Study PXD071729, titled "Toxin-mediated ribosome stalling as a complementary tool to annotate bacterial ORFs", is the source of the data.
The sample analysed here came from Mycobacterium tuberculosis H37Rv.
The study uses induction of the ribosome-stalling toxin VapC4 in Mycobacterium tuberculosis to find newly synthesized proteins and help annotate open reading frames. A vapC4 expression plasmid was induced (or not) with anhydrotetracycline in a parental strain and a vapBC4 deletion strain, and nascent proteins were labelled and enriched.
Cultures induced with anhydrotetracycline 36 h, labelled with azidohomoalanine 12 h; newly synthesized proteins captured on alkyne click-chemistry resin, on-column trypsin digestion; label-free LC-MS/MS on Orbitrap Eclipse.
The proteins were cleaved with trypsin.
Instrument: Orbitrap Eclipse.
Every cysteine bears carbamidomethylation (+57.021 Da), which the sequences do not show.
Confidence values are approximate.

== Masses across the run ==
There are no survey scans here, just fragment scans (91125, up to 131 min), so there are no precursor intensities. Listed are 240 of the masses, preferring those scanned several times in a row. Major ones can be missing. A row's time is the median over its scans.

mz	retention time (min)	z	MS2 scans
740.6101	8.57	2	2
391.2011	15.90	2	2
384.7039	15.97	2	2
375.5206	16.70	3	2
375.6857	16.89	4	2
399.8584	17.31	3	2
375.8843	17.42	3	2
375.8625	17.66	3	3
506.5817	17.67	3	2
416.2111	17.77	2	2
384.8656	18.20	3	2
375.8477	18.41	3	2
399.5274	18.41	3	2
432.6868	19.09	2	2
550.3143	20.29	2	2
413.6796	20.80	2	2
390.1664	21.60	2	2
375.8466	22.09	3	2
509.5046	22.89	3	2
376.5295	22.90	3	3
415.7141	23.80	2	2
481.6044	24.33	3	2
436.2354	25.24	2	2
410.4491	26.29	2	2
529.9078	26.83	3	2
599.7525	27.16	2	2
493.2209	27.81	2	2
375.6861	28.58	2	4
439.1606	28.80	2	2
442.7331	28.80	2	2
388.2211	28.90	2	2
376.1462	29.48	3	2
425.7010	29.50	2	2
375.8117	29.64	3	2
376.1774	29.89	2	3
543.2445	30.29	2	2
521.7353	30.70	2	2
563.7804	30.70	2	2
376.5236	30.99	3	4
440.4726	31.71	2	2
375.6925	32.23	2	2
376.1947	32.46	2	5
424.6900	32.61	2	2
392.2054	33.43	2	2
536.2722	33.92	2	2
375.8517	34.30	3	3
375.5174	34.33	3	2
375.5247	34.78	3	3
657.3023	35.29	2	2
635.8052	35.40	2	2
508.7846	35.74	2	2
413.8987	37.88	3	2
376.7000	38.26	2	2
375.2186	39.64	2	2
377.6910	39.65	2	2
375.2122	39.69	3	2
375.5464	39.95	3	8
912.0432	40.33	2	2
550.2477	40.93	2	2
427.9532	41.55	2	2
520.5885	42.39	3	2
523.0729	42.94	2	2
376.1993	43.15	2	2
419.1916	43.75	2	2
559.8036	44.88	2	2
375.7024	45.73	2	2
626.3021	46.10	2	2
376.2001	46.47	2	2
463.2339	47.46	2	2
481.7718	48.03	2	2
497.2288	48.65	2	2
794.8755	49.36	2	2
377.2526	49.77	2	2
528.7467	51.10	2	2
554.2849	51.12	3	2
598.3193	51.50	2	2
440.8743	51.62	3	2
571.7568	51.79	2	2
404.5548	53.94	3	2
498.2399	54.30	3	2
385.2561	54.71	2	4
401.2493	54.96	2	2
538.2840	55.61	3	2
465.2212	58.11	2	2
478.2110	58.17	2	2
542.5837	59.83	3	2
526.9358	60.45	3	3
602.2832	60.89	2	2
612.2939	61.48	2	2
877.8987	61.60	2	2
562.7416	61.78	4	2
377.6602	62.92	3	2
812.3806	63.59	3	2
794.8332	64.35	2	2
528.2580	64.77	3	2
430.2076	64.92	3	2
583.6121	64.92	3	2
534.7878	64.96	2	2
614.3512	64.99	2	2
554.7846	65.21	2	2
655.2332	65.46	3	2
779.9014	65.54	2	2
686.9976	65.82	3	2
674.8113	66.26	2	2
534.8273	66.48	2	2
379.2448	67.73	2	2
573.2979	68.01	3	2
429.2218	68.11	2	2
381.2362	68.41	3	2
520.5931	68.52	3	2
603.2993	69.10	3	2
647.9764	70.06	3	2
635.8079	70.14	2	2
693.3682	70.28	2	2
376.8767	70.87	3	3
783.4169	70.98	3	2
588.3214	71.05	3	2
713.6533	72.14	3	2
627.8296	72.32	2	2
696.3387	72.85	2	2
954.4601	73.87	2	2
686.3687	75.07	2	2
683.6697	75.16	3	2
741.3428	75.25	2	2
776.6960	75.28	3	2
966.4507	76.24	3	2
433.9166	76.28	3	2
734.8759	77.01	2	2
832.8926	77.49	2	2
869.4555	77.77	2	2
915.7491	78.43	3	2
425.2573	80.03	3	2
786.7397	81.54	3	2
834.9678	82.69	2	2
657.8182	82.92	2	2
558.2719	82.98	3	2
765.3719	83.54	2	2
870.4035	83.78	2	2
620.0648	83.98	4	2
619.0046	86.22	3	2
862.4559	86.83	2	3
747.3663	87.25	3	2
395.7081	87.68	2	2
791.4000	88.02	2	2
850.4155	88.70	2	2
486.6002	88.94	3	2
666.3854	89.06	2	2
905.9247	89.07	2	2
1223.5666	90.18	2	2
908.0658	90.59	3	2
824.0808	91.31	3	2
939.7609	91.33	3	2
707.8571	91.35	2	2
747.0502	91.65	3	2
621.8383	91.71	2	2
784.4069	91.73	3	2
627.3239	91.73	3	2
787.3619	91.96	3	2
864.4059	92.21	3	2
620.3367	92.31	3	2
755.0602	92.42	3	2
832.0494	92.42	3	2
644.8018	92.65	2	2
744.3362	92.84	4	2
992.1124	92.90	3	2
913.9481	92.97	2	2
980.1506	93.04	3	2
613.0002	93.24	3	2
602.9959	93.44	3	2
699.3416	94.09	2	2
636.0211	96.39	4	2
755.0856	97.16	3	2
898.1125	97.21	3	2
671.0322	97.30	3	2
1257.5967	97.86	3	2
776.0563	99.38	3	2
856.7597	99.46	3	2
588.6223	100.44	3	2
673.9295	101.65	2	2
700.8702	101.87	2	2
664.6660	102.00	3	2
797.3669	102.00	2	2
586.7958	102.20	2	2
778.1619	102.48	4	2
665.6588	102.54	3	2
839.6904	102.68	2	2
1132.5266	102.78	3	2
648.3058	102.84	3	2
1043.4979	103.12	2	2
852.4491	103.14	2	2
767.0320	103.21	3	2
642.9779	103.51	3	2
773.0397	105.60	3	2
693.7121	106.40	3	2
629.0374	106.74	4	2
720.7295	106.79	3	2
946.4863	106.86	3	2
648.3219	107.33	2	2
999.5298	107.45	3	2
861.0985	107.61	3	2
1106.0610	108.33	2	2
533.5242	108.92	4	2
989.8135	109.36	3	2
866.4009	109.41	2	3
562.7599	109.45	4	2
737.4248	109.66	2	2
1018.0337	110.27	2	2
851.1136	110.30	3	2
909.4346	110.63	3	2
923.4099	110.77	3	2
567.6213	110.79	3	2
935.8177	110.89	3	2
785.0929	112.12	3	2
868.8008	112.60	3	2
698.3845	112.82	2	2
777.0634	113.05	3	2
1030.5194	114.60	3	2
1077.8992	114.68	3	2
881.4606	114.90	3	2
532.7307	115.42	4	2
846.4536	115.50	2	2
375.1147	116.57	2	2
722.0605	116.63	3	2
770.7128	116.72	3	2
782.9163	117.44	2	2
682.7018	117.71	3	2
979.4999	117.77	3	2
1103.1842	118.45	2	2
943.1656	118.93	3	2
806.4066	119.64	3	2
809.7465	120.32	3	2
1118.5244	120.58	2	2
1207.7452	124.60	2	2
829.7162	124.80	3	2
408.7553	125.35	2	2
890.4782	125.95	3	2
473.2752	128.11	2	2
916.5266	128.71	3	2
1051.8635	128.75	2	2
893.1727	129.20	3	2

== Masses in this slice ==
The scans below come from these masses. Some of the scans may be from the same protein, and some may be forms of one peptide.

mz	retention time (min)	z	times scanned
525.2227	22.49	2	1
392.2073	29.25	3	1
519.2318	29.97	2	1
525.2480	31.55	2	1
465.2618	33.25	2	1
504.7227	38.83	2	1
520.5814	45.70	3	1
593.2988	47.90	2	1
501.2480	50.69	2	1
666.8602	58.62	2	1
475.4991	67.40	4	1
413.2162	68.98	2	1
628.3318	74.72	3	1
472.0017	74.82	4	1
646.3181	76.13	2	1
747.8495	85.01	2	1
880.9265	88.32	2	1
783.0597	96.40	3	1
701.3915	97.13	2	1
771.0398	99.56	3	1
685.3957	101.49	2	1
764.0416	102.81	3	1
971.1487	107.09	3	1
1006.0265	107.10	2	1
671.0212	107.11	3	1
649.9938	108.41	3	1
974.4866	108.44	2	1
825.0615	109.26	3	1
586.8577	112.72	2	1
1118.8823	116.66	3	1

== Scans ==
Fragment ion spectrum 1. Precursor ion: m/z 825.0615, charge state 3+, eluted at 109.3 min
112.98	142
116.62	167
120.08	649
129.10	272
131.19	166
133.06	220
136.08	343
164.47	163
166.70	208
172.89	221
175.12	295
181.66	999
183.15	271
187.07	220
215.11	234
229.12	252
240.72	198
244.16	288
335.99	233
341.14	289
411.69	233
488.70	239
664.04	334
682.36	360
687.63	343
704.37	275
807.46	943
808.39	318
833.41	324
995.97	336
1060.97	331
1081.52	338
Leading candidate: unidentified

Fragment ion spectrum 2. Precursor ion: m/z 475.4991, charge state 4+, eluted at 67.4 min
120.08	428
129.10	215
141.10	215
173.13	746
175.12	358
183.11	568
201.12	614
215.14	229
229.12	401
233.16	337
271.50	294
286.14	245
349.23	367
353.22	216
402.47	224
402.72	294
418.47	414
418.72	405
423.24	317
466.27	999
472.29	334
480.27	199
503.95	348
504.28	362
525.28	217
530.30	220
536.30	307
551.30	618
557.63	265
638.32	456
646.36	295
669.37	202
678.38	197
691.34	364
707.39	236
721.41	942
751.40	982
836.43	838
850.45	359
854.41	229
Leading candidate: LDPAM[Oxidation]TVLDDDRRPLR
Confidence in the match: probable
Protein: Uncharacterized protein (Rv0613c, I6Y897)
Explained peaks: y1 (175.12), y5^2+ (349.23), y5^3+ (233.16), y6^3+ (271.50), y11^2+ (678.38), y13^3+ (525.28), y14^3+ (557.63), y14^4+ (418.47), b2 (229.12), y11-H2O^2+ (669.37), a2 (201.12), y14^4+ isotope (418.72)
Looks chimeric with: LDGLQFTR/2 at m/z 475.26, with b3 (286.14), y3 (423.24), y4 (551.30), y6 (721.41), y7 (836.43)

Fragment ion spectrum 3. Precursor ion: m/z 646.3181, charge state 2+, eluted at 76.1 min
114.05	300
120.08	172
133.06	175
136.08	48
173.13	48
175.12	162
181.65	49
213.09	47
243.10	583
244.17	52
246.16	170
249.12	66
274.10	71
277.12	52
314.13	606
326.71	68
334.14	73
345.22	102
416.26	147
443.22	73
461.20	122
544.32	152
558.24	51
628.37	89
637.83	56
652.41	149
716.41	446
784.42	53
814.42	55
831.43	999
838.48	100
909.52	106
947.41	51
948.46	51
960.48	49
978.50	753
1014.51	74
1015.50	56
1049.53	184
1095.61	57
Leading candidate: [Acetyl]-AEAFDATQAVAR
Confidence in the match: confident
Protein: Uncharacterized protein (Rv0613c, I6Y897)
Explained peaks: y1 (175.12), y2 (246.16), y3 (345.22), y4 (416.26), y5 (544.32), y7 (716.41), y8 (831.43), y9 (978.50), y10 (1049.53), b1 (114.05), b2 (243.10), b3 (314.13), b4 (461.20), b9 (947.41), y9-H2O (960.48), int(AFD) (334.14), imm F (120.08)
Looks chimeric with: FETELLDHMR/2 at m/z 645.81, with b2 (277.12), y3 (443.22), y4 (558.24), y6 (784.42), y8 (1014.51)

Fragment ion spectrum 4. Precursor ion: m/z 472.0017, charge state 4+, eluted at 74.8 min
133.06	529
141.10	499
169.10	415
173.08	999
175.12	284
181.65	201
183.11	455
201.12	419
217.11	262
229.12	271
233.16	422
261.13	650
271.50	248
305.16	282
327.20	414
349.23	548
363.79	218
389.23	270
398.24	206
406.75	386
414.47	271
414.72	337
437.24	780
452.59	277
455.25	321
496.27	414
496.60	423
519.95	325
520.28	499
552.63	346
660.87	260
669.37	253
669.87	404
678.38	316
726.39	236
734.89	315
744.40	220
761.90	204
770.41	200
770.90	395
Leading candidate: LDPAMTVLDDDRRPLR via the M+2 peak
Confidence in the match: likely
Protein: Uncharacterized protein (Rv0613c, I6Y897), if the peptide is right
Explained peaks: y1 (175.12), y5^2+ (349.23), y5^3+ (233.16), y6^2+ (406.75), y6^3+ (271.50), y11^2+ (678.38), y11^3+ (452.59), y12^3+ (496.27), y13^3+ (519.95), y14^4+ (414.47), b2 (229.12), y7-H2O^2+ (455.25), y11-H2O^2+ (669.37), y11-NH3^2+ (669.87), y12-H2O^2+ (734.89), y13-H2O^2+ (770.41), y13-NH3^2+ (770.90), a2 (201.12), int(PA-CO) (141.10), int(PA) (169.10), y14^4+ isotope (414.72), y12^3+ isotope (496.60), y13^3+ isotope (520.28)

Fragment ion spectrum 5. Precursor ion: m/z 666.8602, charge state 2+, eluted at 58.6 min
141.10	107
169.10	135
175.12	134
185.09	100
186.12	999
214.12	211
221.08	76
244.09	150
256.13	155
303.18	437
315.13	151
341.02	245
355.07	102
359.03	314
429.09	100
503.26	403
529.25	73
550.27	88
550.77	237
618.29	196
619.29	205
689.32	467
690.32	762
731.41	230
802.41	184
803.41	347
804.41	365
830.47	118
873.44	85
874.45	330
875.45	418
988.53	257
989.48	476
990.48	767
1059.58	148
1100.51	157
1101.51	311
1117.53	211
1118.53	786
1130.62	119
Leading candidate: TTAAGTVTVLDQR
Confidence in the match: confident
Protein: Transcriptional regulatory protein EmbR (embR, P9WGJ9)
Explained peaks: y1 (175.12), y2 (303.18), y6 (731.41), y7 (830.47), y10 (1059.58), y11 (1130.62), b2-H2O (185.09), b3-H2O (256.13)
Looks chimeric with: NVQDAIADAEQR/2 at m/z 665.32, with b2 (214.12), y4 (503.26), y5 (618.29), y6 (689.32), y7 (802.41), y8 (873.44)

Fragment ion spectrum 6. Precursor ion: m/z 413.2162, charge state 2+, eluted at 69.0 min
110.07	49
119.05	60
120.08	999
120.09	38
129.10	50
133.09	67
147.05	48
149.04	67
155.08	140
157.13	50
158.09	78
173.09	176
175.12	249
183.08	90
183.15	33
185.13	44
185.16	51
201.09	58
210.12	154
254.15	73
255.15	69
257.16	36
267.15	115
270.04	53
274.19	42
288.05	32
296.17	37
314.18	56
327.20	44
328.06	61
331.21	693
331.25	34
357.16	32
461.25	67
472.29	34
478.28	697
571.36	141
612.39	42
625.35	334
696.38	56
Leading candidate: EAFFGVR
Confidence in the match: confident
Protein: Uncharacterized HTH-type transcriptional regulator Rv3095 (Rv3095, P9WMG3) (or a close relative)
Explained peaks: y1 (175.12), y2 (274.19), y3 (331.21), y4 (478.28), y5 (625.35), y6 (696.38), b2 (201.09), y1-NH3 (158.09), y2-NH3 (257.16), y3-NH3 (314.18), y4-NH3 (461.25), b2-H2O (183.08), a2 (173.09), imm F (120.08)

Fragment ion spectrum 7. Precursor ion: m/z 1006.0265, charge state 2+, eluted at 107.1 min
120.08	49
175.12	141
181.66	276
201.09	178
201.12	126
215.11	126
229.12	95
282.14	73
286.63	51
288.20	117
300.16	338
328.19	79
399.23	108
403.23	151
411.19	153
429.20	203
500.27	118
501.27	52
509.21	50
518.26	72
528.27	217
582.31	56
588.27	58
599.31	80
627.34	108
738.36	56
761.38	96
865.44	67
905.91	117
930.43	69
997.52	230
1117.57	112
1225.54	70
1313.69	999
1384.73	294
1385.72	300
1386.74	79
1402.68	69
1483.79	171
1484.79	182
Leading candidate: EVAEVVAPVLGWTAADIDR
Confidence in the match: confident
Protein: Glycerol-3-phosphate dehydrogenase 2 (glpD2, P9WN79)
Explained peaks: y1 (175.12), y3 (403.23), y4 (518.26), y7 (761.38), y10 (1117.57), y12 (1313.69), y13 (1384.73), y14 (1483.79), b2 (229.12), b3 (300.16), b4 (429.20), b5 (528.27), b6 (627.34), y8-NH3 (930.43), b3-H2O (282.14), b4-H2O (411.19), a2 (201.12), a5 (500.27), precursor-NH3^2+ (997.52), int(AE) (201.09), int(EVV) (328.19), int(VAEV) (399.23), y13 isotope (1385.72), y14 isotope (1484.79)

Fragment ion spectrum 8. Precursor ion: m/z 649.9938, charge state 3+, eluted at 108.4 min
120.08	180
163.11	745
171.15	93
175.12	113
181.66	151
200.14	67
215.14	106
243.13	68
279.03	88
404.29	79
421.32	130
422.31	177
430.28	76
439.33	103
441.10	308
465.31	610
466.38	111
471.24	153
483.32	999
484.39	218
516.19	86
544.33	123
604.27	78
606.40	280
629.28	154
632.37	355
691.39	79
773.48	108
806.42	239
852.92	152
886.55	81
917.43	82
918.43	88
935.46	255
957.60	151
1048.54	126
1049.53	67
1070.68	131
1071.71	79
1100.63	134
Leading candidate: ASLPSSDEIIEDFNAIAR
Confidence in the match: probable
Protein: CRISPR system Cms endoribonuclease Csm3 (csm3, P9WJF9)
Explained peaks: y1 (175.12), y4 (430.28), y5 (544.33), y6 (691.39), y7 (806.42), y8 (935.46), y9 (1048.54), y8-H2O (917.43), y8-NH3 (918.43), imm F (120.08)

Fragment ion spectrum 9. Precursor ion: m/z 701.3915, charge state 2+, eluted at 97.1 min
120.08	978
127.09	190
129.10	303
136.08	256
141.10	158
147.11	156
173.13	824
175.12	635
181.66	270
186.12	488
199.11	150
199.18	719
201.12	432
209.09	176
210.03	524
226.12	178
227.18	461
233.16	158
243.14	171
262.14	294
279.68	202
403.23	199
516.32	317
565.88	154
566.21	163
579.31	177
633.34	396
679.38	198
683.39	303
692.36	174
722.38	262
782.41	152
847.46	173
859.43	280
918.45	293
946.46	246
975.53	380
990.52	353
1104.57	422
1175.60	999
Leading candidate: LLAEQW[Dioxidation]LLVER
Confidence in the match: probable
Protein: Uncharacterized protein (Rv0613c, I6Y897)
Explained peaks: y1 (175.12), y3 (403.23), y4 (516.32), y6 (847.46), y7 (975.53), y8 (1104.57), y9 (1175.60), b2 (227.18), a2 (199.18)

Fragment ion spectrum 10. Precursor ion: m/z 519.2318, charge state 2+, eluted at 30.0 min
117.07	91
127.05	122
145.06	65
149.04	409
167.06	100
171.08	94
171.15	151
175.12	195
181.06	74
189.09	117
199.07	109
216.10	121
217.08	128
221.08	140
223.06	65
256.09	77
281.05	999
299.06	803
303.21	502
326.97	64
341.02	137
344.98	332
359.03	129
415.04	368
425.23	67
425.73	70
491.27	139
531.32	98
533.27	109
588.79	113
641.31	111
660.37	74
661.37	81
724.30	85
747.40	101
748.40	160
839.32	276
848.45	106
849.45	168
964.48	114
Leading candidate: VVDESDMSR
Confidence in the match: probable
Protein: Dimethylallyltranstransferase (grcC2, O05572)
Explained peaks: y1 (175.12), y6 (724.30), y7 (839.32), a2 (171.15)
Looks chimeric with: GSESQTDTSELDKR/3 at m/z 518.24, with b2 (145.06), y2 (303.21), y4 (531.32), y5 (660.37), y6 (747.40), y7 (848.45)

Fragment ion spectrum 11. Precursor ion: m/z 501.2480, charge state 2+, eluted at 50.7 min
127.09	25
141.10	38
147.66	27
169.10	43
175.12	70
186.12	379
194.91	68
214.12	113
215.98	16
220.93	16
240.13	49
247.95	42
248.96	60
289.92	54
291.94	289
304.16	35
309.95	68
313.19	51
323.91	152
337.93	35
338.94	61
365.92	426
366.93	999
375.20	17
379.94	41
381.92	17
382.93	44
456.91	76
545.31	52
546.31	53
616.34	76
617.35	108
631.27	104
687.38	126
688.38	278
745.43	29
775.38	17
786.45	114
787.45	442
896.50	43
Leading candidate: GSLLPDDER
Confidence in the match: probable
Protein: Uncharacterized protein (Rv0613c, I6Y897)
Explained peaks: y1 (175.12), y2 (304.16), y5 (631.27), b3-H2O (240.13)
Looks chimeric with: NVVAAGLAER/2 at m/z 500.28, with b2 (214.12), b3 (313.19), y3 (375.20), y5 (545.31), y6 (616.34), y7 (687.38), y8 (786.45)

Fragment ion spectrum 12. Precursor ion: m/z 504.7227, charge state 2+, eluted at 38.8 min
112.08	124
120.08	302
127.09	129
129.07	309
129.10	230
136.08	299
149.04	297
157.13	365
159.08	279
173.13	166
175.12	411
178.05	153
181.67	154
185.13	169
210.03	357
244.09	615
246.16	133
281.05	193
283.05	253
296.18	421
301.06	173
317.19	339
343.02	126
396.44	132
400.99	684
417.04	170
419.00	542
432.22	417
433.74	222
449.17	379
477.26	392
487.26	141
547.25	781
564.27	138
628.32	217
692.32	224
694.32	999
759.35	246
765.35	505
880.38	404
Leading candidate: GADAFDDAAR
Confidence in the match: confident
Protein: GDP-mannose-dependent alpha-(1-6)-phosphatidylinositol monomannoside mannosyltransferase (pimB, P9WMZ3)
Explained peaks: y1 (175.12), y2 (246.16), y3 (317.19), y4 (432.22), y5 (547.25), y6 (694.32), y7 (765.35), y8 (880.38), b2 (129.07), b3 (244.09), int(DAFD) (449.17), imm F (120.08)

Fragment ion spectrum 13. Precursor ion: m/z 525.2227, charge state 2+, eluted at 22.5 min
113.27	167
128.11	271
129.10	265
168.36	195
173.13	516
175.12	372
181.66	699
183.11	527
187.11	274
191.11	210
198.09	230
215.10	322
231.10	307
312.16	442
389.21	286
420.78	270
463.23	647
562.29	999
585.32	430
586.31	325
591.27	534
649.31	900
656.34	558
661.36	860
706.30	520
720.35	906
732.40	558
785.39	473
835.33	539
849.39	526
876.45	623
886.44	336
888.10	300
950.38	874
Leading candidate: VDEDSDVDR
Confidence in the match: confident
Protein: NYN domain-containing protein (Rv0207c, P96389)
Explained peaks: y1 (175.12), y3 (389.21), y5 (591.27), y6 (706.30), y7 (835.33), y8 (950.38), b2 (215.10), a2 (187.11)

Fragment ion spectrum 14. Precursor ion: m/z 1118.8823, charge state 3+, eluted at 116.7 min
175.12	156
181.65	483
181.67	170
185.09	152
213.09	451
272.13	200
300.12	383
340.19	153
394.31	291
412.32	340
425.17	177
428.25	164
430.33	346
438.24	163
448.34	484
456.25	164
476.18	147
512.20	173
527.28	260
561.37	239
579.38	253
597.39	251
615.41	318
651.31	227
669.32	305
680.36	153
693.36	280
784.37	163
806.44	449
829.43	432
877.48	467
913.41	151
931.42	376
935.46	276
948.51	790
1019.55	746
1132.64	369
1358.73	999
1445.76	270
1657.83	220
Leading candidate: EAAALAEQM[Oxidation]PVTGAGAPDPDSPELAAALEEFIR via the M+1 peak
Confidence in the match: confident
Protein: Uncharacterized protein (Rv0613c, I6Y897)
Explained peaks: y1 (175.12), y5 (693.36), y6 (806.44), y7 (877.48), y8 (948.51), y9 (1019.55), y10 (1132.64), y12 (1358.73), y13 (1445.76), y15 (1657.83), y15^2+ (829.43), y17^2+ (935.46), b3 (272.13), b5 (456.25), b6 (527.28), b8 (784.37), b9 (931.42), b5-H2O (438.24), b9-H2O (913.41), a5 (428.25), int(SP) (185.09), int(PD) (213.09), int(PDS) (300.12), int(PDPD) (425.17), int(PDPDS) (512.20)

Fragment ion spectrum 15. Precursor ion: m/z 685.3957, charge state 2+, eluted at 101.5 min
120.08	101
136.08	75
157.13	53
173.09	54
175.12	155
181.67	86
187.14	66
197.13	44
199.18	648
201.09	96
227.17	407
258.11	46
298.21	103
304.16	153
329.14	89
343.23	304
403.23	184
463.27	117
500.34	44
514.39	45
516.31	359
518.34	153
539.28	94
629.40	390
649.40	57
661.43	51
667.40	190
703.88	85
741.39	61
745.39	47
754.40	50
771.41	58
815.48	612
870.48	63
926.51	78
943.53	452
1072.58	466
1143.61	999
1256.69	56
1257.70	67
Against scan 9, the neutral mass is about 31.99 Da lighter. The peaks in common include that scan's b2, y1, y3 and y4. Moved by the same mass: scan 9's y6 to 815.48, y7 to 943.53, y8 to 1072.58, y9 to 1143.61.
Leading candidate: LLAEQWLLVER
Confidence in the match: confident
Protein: Uncharacterized protein (Rv0613c, I6Y897)
Explained peaks: y1 (175.12), y2 (304.16), y3 (403.23), y4 (516.31), y5 (629.40), y6 (815.48), y7 (943.53), y8 (1072.58), y9 (1143.61), y10 (1256.69), b2 (227.17), b3 (298.21), b6 (741.39), y7-NH3 (926.51), y7-H2O^2+ (463.27), a2 (199.18), int(AE-CO) (173.09), int(AE) (201.09), int(EQ) (258.11), int(AEQ) (329.14), y10 isotope (1257.70)

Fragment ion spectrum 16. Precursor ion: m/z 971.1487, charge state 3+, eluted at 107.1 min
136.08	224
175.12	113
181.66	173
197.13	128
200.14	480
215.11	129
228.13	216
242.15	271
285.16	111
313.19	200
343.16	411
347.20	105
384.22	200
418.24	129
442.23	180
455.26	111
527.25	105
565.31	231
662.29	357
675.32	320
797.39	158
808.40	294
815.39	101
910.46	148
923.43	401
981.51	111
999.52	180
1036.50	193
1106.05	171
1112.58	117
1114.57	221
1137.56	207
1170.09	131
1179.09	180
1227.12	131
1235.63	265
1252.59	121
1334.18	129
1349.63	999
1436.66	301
Leading candidate: AAVAAASDGTIALLSYSPDTLDQDFATAR
Confidence in the match: confident
Protein: Uncharacterized protein Rv1362c (Rv1362c, P9WM01)
Explained peaks: y1 (175.12), y3 (347.20), y4 (418.24), y5 (565.31), y7 (808.40), y8 (923.43), y9 (1036.50), y10 (1137.56), y11 (1252.59), y12 (1349.63), y12^2+ (675.32), y13 (1436.66), b3 (242.15), b4 (313.19), b5 (384.22), b6 (455.26), b10 (815.39), b12 (999.52), b13 (1112.58), b10-H2O (797.39), b11-H2O (910.46), b12-H2O (981.51), imm Y (136.08)

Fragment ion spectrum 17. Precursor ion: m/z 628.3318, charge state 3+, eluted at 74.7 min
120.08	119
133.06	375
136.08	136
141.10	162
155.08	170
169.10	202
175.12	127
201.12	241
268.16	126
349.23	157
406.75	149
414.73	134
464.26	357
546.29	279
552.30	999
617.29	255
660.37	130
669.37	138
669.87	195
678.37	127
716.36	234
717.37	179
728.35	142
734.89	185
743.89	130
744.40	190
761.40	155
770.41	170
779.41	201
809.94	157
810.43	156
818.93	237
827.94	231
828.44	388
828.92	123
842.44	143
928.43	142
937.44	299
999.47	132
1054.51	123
Relative to scan 2, this peptide measures about 15.99 Da lighter. The peaks in common include that scan's y1, y5^2+ and y11^2+. Shifted by that mass, divided by the ion's charge: that scan's y14^3+ to 552.30.
Leading candidate: LDPAMTVLDDDRRPLR
Confidence in the match: confident
Protein: Uncharacterized protein (Rv0613c, I6Y897)
Explained peaks: y1 (175.12), y5^2+ (349.23), y6^2+ (406.75), y7^2+ (464.26), y11^2+ (678.37), y12^2+ (743.89), y13^2+ (779.41), y14^2+ (827.94), y14^3+ (552.30), y11-H2O^2+ (669.37), y12-H2O^2+ (734.89), y13-H2O^2+ (770.41), y14-H2O^2+ (818.93), a2 (201.12), y11-H2O^2+ isotope (669.87), y12^2+ isotope (744.40), y14^2+ isotope (828.44)

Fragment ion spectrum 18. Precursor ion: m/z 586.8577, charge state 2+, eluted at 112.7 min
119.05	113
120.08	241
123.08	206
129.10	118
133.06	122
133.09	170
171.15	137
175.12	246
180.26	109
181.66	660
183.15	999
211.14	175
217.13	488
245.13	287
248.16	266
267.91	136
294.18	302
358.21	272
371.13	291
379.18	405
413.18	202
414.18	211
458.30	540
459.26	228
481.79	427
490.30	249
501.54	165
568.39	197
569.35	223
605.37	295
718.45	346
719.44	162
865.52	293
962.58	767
Leading candidate: PLPFLFPLTK
Confidence in the match: confident
Protein: Glycerol-3-phosphate dehydrogenase 2 (glpD2, P9WN79)
Explained peaks: y2 (248.16), y4 (458.30), y5 (605.37), y6 (718.45), y7 (865.52), y8 (962.58), y8^2+ (481.79), b2 (211.14), y1-H2O (129.10), y5-H2O^2+ (294.18), a2 (183.15), int(PF-CO) (217.13), int(PF) (245.13), int(LPF) (358.21), int(FPLT) (459.26), imm F (120.08)

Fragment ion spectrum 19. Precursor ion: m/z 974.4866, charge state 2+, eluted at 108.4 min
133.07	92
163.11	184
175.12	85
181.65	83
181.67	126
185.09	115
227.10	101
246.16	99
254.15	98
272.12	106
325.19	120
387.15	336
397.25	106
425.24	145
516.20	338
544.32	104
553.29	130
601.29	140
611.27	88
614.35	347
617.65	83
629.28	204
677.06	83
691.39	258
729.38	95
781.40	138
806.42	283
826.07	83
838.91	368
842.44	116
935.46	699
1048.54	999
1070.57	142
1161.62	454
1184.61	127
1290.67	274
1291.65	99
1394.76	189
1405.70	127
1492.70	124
Same neutral mass as scan 8, at another charge and at about the same time. Recurring here: that scan's y1, y5, y6, y7, y8 and y9.
Leading candidate: ASLPSSDEIIEDFNAIAR
Confidence in the match: confident
Protein: CRISPR system Cms endoribonuclease Csm3 (csm3, P9WJF9)
Explained peaks: y1 (175.12), y2 (246.16), y5 (544.32), y6 (691.39), y7 (806.42), y8 (935.46), y9 (1048.54), y10 (1161.62), y11 (1290.67), y12 (1405.70), y13 (1492.70), y15^2+ (838.91), b3-H2O (254.15), int(PS) (185.09), int(PSS) (272.12), int(PSSD) (387.15), int(PSSDE) (516.20), int(PSSDEI) (629.28)

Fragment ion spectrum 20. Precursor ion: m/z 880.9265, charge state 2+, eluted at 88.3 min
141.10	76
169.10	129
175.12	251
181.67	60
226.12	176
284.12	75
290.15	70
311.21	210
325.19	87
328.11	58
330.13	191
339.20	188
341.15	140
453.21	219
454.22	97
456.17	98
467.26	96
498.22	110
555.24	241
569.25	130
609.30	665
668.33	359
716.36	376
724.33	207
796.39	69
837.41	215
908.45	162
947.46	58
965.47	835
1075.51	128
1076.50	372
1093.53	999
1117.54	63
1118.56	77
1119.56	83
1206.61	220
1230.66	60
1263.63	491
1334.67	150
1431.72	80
Leading candidate: VDDPAGIQGALDGVYDR
Confidence in the match: confident
Protein: Uncharacterized protein (Rv0613c, I6Y897)
Explained peaks: y1 (175.12), y2 (290.15), y3 (453.21), y5 (609.30), y6 (724.33), y7 (837.41), y8 (908.45), y9 (965.47), y10 (1093.53), y11 (1206.61), y12 (1263.63), y13 (1334.67), y14 (1431.72), y14^2+ (716.36), b3 (330.13), b5 (498.22), b6 (555.24), b7 (668.33), b8 (796.39), y9-H2O (947.46), y10-H2O (1075.51), y10-NH3 (1076.50), int(PA-CO) (141.10), int(PA) (169.10), int(PAG) (226.12), int(DPA) (284.12), int(DDP) (328.11), int(PAGI) (339.20), int(DPAG) (341.15), int(PAGIQ) (467.26)

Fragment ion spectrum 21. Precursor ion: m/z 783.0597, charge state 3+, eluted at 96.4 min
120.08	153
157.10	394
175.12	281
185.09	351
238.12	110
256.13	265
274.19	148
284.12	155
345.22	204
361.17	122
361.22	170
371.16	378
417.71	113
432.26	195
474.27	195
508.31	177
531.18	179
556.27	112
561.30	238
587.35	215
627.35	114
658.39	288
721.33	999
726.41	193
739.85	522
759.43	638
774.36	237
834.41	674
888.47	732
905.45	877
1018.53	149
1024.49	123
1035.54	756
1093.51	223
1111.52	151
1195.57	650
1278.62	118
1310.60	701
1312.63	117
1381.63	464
Leading candidate: FAPPTLVNTEGDSLAICEASVR
Confidence in the match: confident
Protein: Uncharacterized protein (Rv0613c, I6Y897)
Explained peaks: y1 (175.12), y2 (274.19), y3 (361.22), y4 (432.26), y5 (561.30), y6 (721.33), y6^2+ (361.17), y7 (834.41), y7^2+ (417.71), y8 (905.45), y9 (1018.53), b6 (627.35), b7 (726.41), int(PPTLV) (508.31), imm F (120.08)
Looks chimeric with: SPADCFETALEAVR/2 at m/z 783.37, with b2 (185.09), b3 (256.13), y3 (345.22), b4 (371.16), y4 (474.27), b5 (531.18), y5 (587.35), y6 (658.39), y7 (759.43), y8 (888.47), y9 (1035.54), y10 (1195.57), y11 (1310.60), y12 (1381.63)

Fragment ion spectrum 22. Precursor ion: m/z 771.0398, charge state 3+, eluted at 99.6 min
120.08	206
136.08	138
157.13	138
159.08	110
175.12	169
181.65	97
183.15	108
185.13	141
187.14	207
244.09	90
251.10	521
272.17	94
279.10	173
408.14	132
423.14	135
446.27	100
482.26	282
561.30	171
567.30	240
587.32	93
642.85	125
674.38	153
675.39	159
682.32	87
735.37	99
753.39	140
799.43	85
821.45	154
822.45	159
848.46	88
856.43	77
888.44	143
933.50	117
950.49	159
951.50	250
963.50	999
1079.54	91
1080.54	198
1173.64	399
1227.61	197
Leading candidate: DYETSWLDQPIPALDGHTPR
Confidence in the match: probable
Protein: Uncharacterized protein (Rv0613c, I6Y897)
Explained peaks: y1 (175.12), y2 (272.17), y5 (567.30), y6 (682.32), y9 (963.50), y9^2+ (482.26), y11 (1173.64), y11^2+ (587.32), b2 (279.10), b3 (408.14), y12-NH3^2+ (642.85), a2 (251.10), int(AL-CO) (157.13), int(AL) (185.13), int(DQ) (244.09), imm Y (136.08)

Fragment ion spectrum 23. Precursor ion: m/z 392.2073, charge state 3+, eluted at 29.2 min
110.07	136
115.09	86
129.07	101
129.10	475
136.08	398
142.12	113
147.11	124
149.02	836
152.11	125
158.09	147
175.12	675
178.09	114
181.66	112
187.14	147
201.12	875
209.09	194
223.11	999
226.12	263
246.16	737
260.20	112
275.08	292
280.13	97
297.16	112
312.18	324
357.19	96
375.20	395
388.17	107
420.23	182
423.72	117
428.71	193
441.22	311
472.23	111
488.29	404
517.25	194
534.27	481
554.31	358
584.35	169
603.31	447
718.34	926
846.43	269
Leading candidate: LTNKDDLEAR
Confidence in the match: confident
Protein: CRISPR system Cms endoribonuclease Csm3 (csm3, P9WJF9)
Explained peaks: y1 (175.12), y2 (246.16), y3 (375.20), y4 (488.29), y5 (603.31), y6 (718.34), y7 (846.43), y7^2+ (423.72), y1-NH3 (158.09), y3-H2O (357.19), y8-NH3^2+ (472.23), a2 (187.14)

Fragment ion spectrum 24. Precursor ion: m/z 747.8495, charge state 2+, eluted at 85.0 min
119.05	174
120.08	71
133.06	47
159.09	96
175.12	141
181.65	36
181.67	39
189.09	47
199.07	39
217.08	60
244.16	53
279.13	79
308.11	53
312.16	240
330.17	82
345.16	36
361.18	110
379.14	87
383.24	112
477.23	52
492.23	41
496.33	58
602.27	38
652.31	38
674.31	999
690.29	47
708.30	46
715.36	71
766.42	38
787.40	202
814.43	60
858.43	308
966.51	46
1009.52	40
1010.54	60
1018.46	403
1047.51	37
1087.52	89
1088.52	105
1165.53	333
Leading candidate: DTIFCAIPTDADR
Confidence in the match: confident
Protein: Propanal dehydrogenase (CoA-propanoylating) (hsaG, P9WQH3)
Explained peaks: y1 (175.12), y3 (361.18), y6 (674.31), y7 (787.40), y8 (858.43), y9 (1018.46), y10 (1165.53), b2 (217.08), b3 (330.17), b4 (477.23), b6 (708.30), b2-H2O (199.07), b3-H2O (312.16), b6-H2O (690.29), a2 (189.09), int(FC) (308.11), int(CAI) (345.16), int(FCA) (379.14), int(IFCA) (492.23), imm F (120.08)
Looks chimeric with: ARCDVLVSADWAESNLHAPK/3 at m/z 747.04, with y2 (244.16), b5 (602.27), b6 (715.36), y7 (766.42), b10 (1087.52)

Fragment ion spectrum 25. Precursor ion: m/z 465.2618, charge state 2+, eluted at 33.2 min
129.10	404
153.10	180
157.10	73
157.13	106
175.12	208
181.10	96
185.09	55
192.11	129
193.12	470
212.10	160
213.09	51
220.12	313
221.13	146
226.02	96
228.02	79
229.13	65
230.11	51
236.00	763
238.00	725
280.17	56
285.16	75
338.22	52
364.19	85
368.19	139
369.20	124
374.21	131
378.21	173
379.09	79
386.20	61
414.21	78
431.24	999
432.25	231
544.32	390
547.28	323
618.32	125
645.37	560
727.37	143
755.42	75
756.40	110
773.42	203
Leading candidate: GVQTIGGAAR
Confidence in the match: confident
Protein: Propanal dehydrogenase (CoA-propanoylating) (hsaG, P9WQH3)
Explained peaks: y1 (175.12), y4 (374.21), y5 (431.24), y6 (544.32), y7 (645.37), y8 (773.42), b2 (157.10), b3 (285.16), b4 (386.20), y2-NH3 (229.13), y5-NH3 (414.21), y8-NH3 (756.40), y8-H2O^2+ (378.21), b4-H2O (368.19), a2 (129.10), int(QT-H2O) (212.10), int(QT) (230.11)

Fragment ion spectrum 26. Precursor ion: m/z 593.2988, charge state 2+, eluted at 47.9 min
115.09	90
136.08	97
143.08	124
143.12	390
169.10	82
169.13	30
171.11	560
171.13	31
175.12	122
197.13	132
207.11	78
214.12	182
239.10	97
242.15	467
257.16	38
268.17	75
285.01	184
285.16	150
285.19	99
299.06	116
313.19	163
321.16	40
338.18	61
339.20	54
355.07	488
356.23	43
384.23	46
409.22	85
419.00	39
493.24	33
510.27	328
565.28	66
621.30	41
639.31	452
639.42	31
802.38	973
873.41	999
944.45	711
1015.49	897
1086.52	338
Leading candidate: VAAAAYETAYR
Confidence in the match: confident
Protein: PE family protein (PPE60, A0AB33SYF7)
Explained peaks: y1 (175.12), y2 (338.18), y3 (409.22), y4 (510.27), y5 (639.31), y6 (802.38), y7 (873.41), y8 (944.45), y9 (1015.49), y10 (1086.52), b2 (171.11), b3 (242.15), b4 (313.19), b5 (384.23), y2-NH3 (321.16), y4-NH3 (493.24), y5-H2O (621.30), a2 (143.12), a4 (285.19), a5 (356.23), int(AA-CO) (115.09), int(AA) (143.08), int(AAA) (214.12), int(AAAA) (285.16), imm Y (136.08)

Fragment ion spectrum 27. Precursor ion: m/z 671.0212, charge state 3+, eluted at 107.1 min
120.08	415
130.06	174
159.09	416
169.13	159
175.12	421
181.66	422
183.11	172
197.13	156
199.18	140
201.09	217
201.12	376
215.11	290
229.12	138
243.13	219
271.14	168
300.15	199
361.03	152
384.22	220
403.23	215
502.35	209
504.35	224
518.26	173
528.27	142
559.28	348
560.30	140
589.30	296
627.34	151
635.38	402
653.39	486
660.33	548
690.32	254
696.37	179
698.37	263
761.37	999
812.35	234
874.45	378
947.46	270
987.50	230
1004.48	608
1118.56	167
Same neutral mass as scan 7, at another charge and at about the same time. The peaks in common include that scan's b2, b3, b5, b6, y1, y3, y4 and y7.
Leading candidate: EVAEVVAPVLGWTAADIDR
Confidence in the match: confident
Protein: Glycerol-3-phosphate dehydrogenase 2 (glpD2, P9WN79)
Explained peaks: y1 (175.12), y3 (403.23), y4 (518.26), y5 (589.30), y6 (660.33), y7 (761.37), y8 (947.46), y9 (1004.48), y10^2+ (559.28), b2 (229.12), b3 (300.15), b5 (528.27), b6 (627.34), b7 (698.37), a2 (201.12), int(PV-CO) (169.13), int(PV) (197.13), int(AE) (201.09), imm W (159.09)

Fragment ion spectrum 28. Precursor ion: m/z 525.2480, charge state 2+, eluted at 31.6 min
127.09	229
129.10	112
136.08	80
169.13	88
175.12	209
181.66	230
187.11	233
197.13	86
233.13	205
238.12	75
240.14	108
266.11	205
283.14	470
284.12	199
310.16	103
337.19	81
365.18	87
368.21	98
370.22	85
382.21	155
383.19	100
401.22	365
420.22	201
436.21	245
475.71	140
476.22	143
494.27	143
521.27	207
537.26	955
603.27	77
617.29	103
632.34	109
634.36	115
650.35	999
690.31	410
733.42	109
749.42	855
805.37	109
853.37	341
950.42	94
Leading candidate: VPYSSDPER
Confidence in the match: confident
Protein: Uncharacterized HTH-type transcriptional regulator Rv3095 (Rv3095, P9WMG3) (or a close relative)
Explained peaks: y1 (175.12), y3 (401.22), y5 (603.27), y6 (690.31), y7 (853.37), y8 (950.42), y8^2+ (475.71), b2 (197.13), a2 (169.13), imm Y (136.08), y8^2+ isotope (476.22)

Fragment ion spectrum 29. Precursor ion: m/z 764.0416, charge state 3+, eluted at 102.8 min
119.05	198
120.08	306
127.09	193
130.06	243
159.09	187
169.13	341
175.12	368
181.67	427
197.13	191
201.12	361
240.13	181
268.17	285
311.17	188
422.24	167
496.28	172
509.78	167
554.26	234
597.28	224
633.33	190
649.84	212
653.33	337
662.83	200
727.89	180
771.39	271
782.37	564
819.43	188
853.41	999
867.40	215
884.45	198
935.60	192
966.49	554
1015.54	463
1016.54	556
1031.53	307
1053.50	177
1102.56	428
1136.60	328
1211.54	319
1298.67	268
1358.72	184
Leading candidate: ASQHALSGDWTGLLAEVSYER
Confidence in the match: probable
Protein: Uncharacterized protein (Rv0613c, I6Y897)
Explained peaks: y1 (175.12), y4 (554.26), y5 (653.33), y6 (782.37), y7 (853.41), y8 (966.49), y10 (1136.60), b9 (867.40), b12 (1211.54), b13^2+ (662.83), b12-H2O^2+ (597.28), imm W (159.09)

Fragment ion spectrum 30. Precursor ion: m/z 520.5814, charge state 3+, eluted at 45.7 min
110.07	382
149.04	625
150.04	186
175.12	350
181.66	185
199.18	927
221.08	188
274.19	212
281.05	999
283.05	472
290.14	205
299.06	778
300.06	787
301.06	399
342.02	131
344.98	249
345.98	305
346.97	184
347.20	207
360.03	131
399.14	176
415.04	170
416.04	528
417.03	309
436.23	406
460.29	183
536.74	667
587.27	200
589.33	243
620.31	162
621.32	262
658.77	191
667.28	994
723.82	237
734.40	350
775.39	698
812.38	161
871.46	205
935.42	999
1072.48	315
Leading candidate: LICTHCGEEITAR
Confidence in the match: confident
Protein: Uncharacterized HTH-type transcriptional regulator Rv3095 (Rv3095, P9WMG3) (or a close relative)
Explained peaks: y1 (175.12), y3 (347.20), y4 (460.29), y5 (589.33), y7 (775.39), y8 (935.42), y9 (1072.48), y9^2+ (536.74), y10^2+ (587.27), y11^2+ (667.28), y12^2+ (723.82), y11-NH3^2+ (658.77), a2 (199.18), int(CTH) (399.14), imm H (110.07)

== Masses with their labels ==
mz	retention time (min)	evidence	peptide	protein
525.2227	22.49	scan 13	VDEDSDVDR	NYN domain-containing protein (P96389)
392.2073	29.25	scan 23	LTNKDDLEAR	csm3
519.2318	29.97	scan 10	VVDESDMSR	grcC2
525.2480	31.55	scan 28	VPYSSDPER	Rv3095 (or a close relative)
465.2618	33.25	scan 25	GVQTIGGAAR	hsaG
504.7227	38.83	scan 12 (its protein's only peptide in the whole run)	GADAFDDAAR	pimB (rests on one peptide)
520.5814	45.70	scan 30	LICTHCGEEITAR	Rv3095 (or a close relative)
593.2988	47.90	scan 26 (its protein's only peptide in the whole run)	VAAAAYETAYR	PPE60 (rests on one peptide)
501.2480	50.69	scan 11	GSLLPDDER	Uncharacterized protein (I6Y897)
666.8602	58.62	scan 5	TTAAGTVTVLDQR	embR
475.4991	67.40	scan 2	LDPAM[Oxidation]TVLDDDRRPLR	Uncharacterized protein (I6Y897)
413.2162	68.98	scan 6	EAFFGVR	Rv3095 (or a close relative)
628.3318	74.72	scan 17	LDPAMTVLDDDRRPLR	Uncharacterized protein (I6Y897)
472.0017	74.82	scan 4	LDPAMTVLDDDRRPLR via the M+2 peak (uncertain)	Uncharacterized protein (I6Y897), if the peptide is right
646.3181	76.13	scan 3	[Acetyl]-AEAFDATQAVAR	Uncharacterized protein (I6Y897)
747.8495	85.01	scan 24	DTIFCAIPTDADR	hsaG
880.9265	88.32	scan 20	VDDPAGIQGALDGVYDR	Uncharacterized protein (I6Y897)
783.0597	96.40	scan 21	FAPPTLVNTEGDSLAICEASVR	Uncharacterized protein (I6Y897)
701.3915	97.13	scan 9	LLAEQW[Dioxidation]LLVER	Uncharacterized protein (I6Y897)
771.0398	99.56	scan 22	DYETSWLDQPIPALDGHTPR	Uncharacterized protein (I6Y897)
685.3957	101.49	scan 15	LLAEQWLLVER	Uncharacterized protein (I6Y897)
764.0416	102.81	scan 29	ASQHALSGDWTGLLAEVSYER	Uncharacterized protein (I6Y897)
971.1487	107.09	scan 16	AAVAAASDGTIALLSYSPDTLDQDFATAR	Rv1362c
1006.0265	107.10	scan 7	EVAEVVAPVLGWTAADIDR	glpD2
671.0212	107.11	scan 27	EVAEVVAPVLGWTAADIDR	glpD2
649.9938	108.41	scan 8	ASLPSSDEIIEDFNAIAR	csm3
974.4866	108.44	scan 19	ASLPSSDEIIEDFNAIAR	csm3
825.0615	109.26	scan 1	unknown	-
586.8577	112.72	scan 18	PLPFLFPLTK	glpD2
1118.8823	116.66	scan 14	EAAALAEQM[Oxidation]PVTGAGAPDPDSPELAAALEEFIR via the M+1 peak	Uncharacterized protein (I6Y897)

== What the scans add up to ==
- Scans 2, 3, 9, 11, 14, 15, 17, 20, 21, 22 and 29: 9 peptides of Uncharacterized protein (Rv0613c, I6Y897). These scans cover residues 2-13, 484-504, 544-563, 654-692, 744-759 and 763-815 of its 855 residues. Scan 4 may belong here too.
- Scans 6, 28 and 30: 3 peptides of Uncharacterized HTH-type transcriptional regulator Rv3095 (Rv3095, P9WMG3). These scans cover residues 33-39, 71-79 and 129-141 of its 158 residues. Each could also come from a close relative.
- Scans 7, 18 and 27: 2 peptides of Glycerol-3-phosphate dehydrogenase 2 (glpD2, P9WN79). These scans cover residues 117-126 and 522-540 of its 585 residues.
- Scans 8, 19 and 23: 2 peptides of CRISPR system Cms endoribonuclease Csm3 (csm3, P9WJF9). These scans cover residues 106-115 and 169-186 of its 236 residues.
- Scans 24 and 25: 2 peptides of Propanal dehydrogenase (CoA-propanoylating) (hsaG, P9WQH3). These scans cover residues 177-186 and 204-216 of its 303 residues.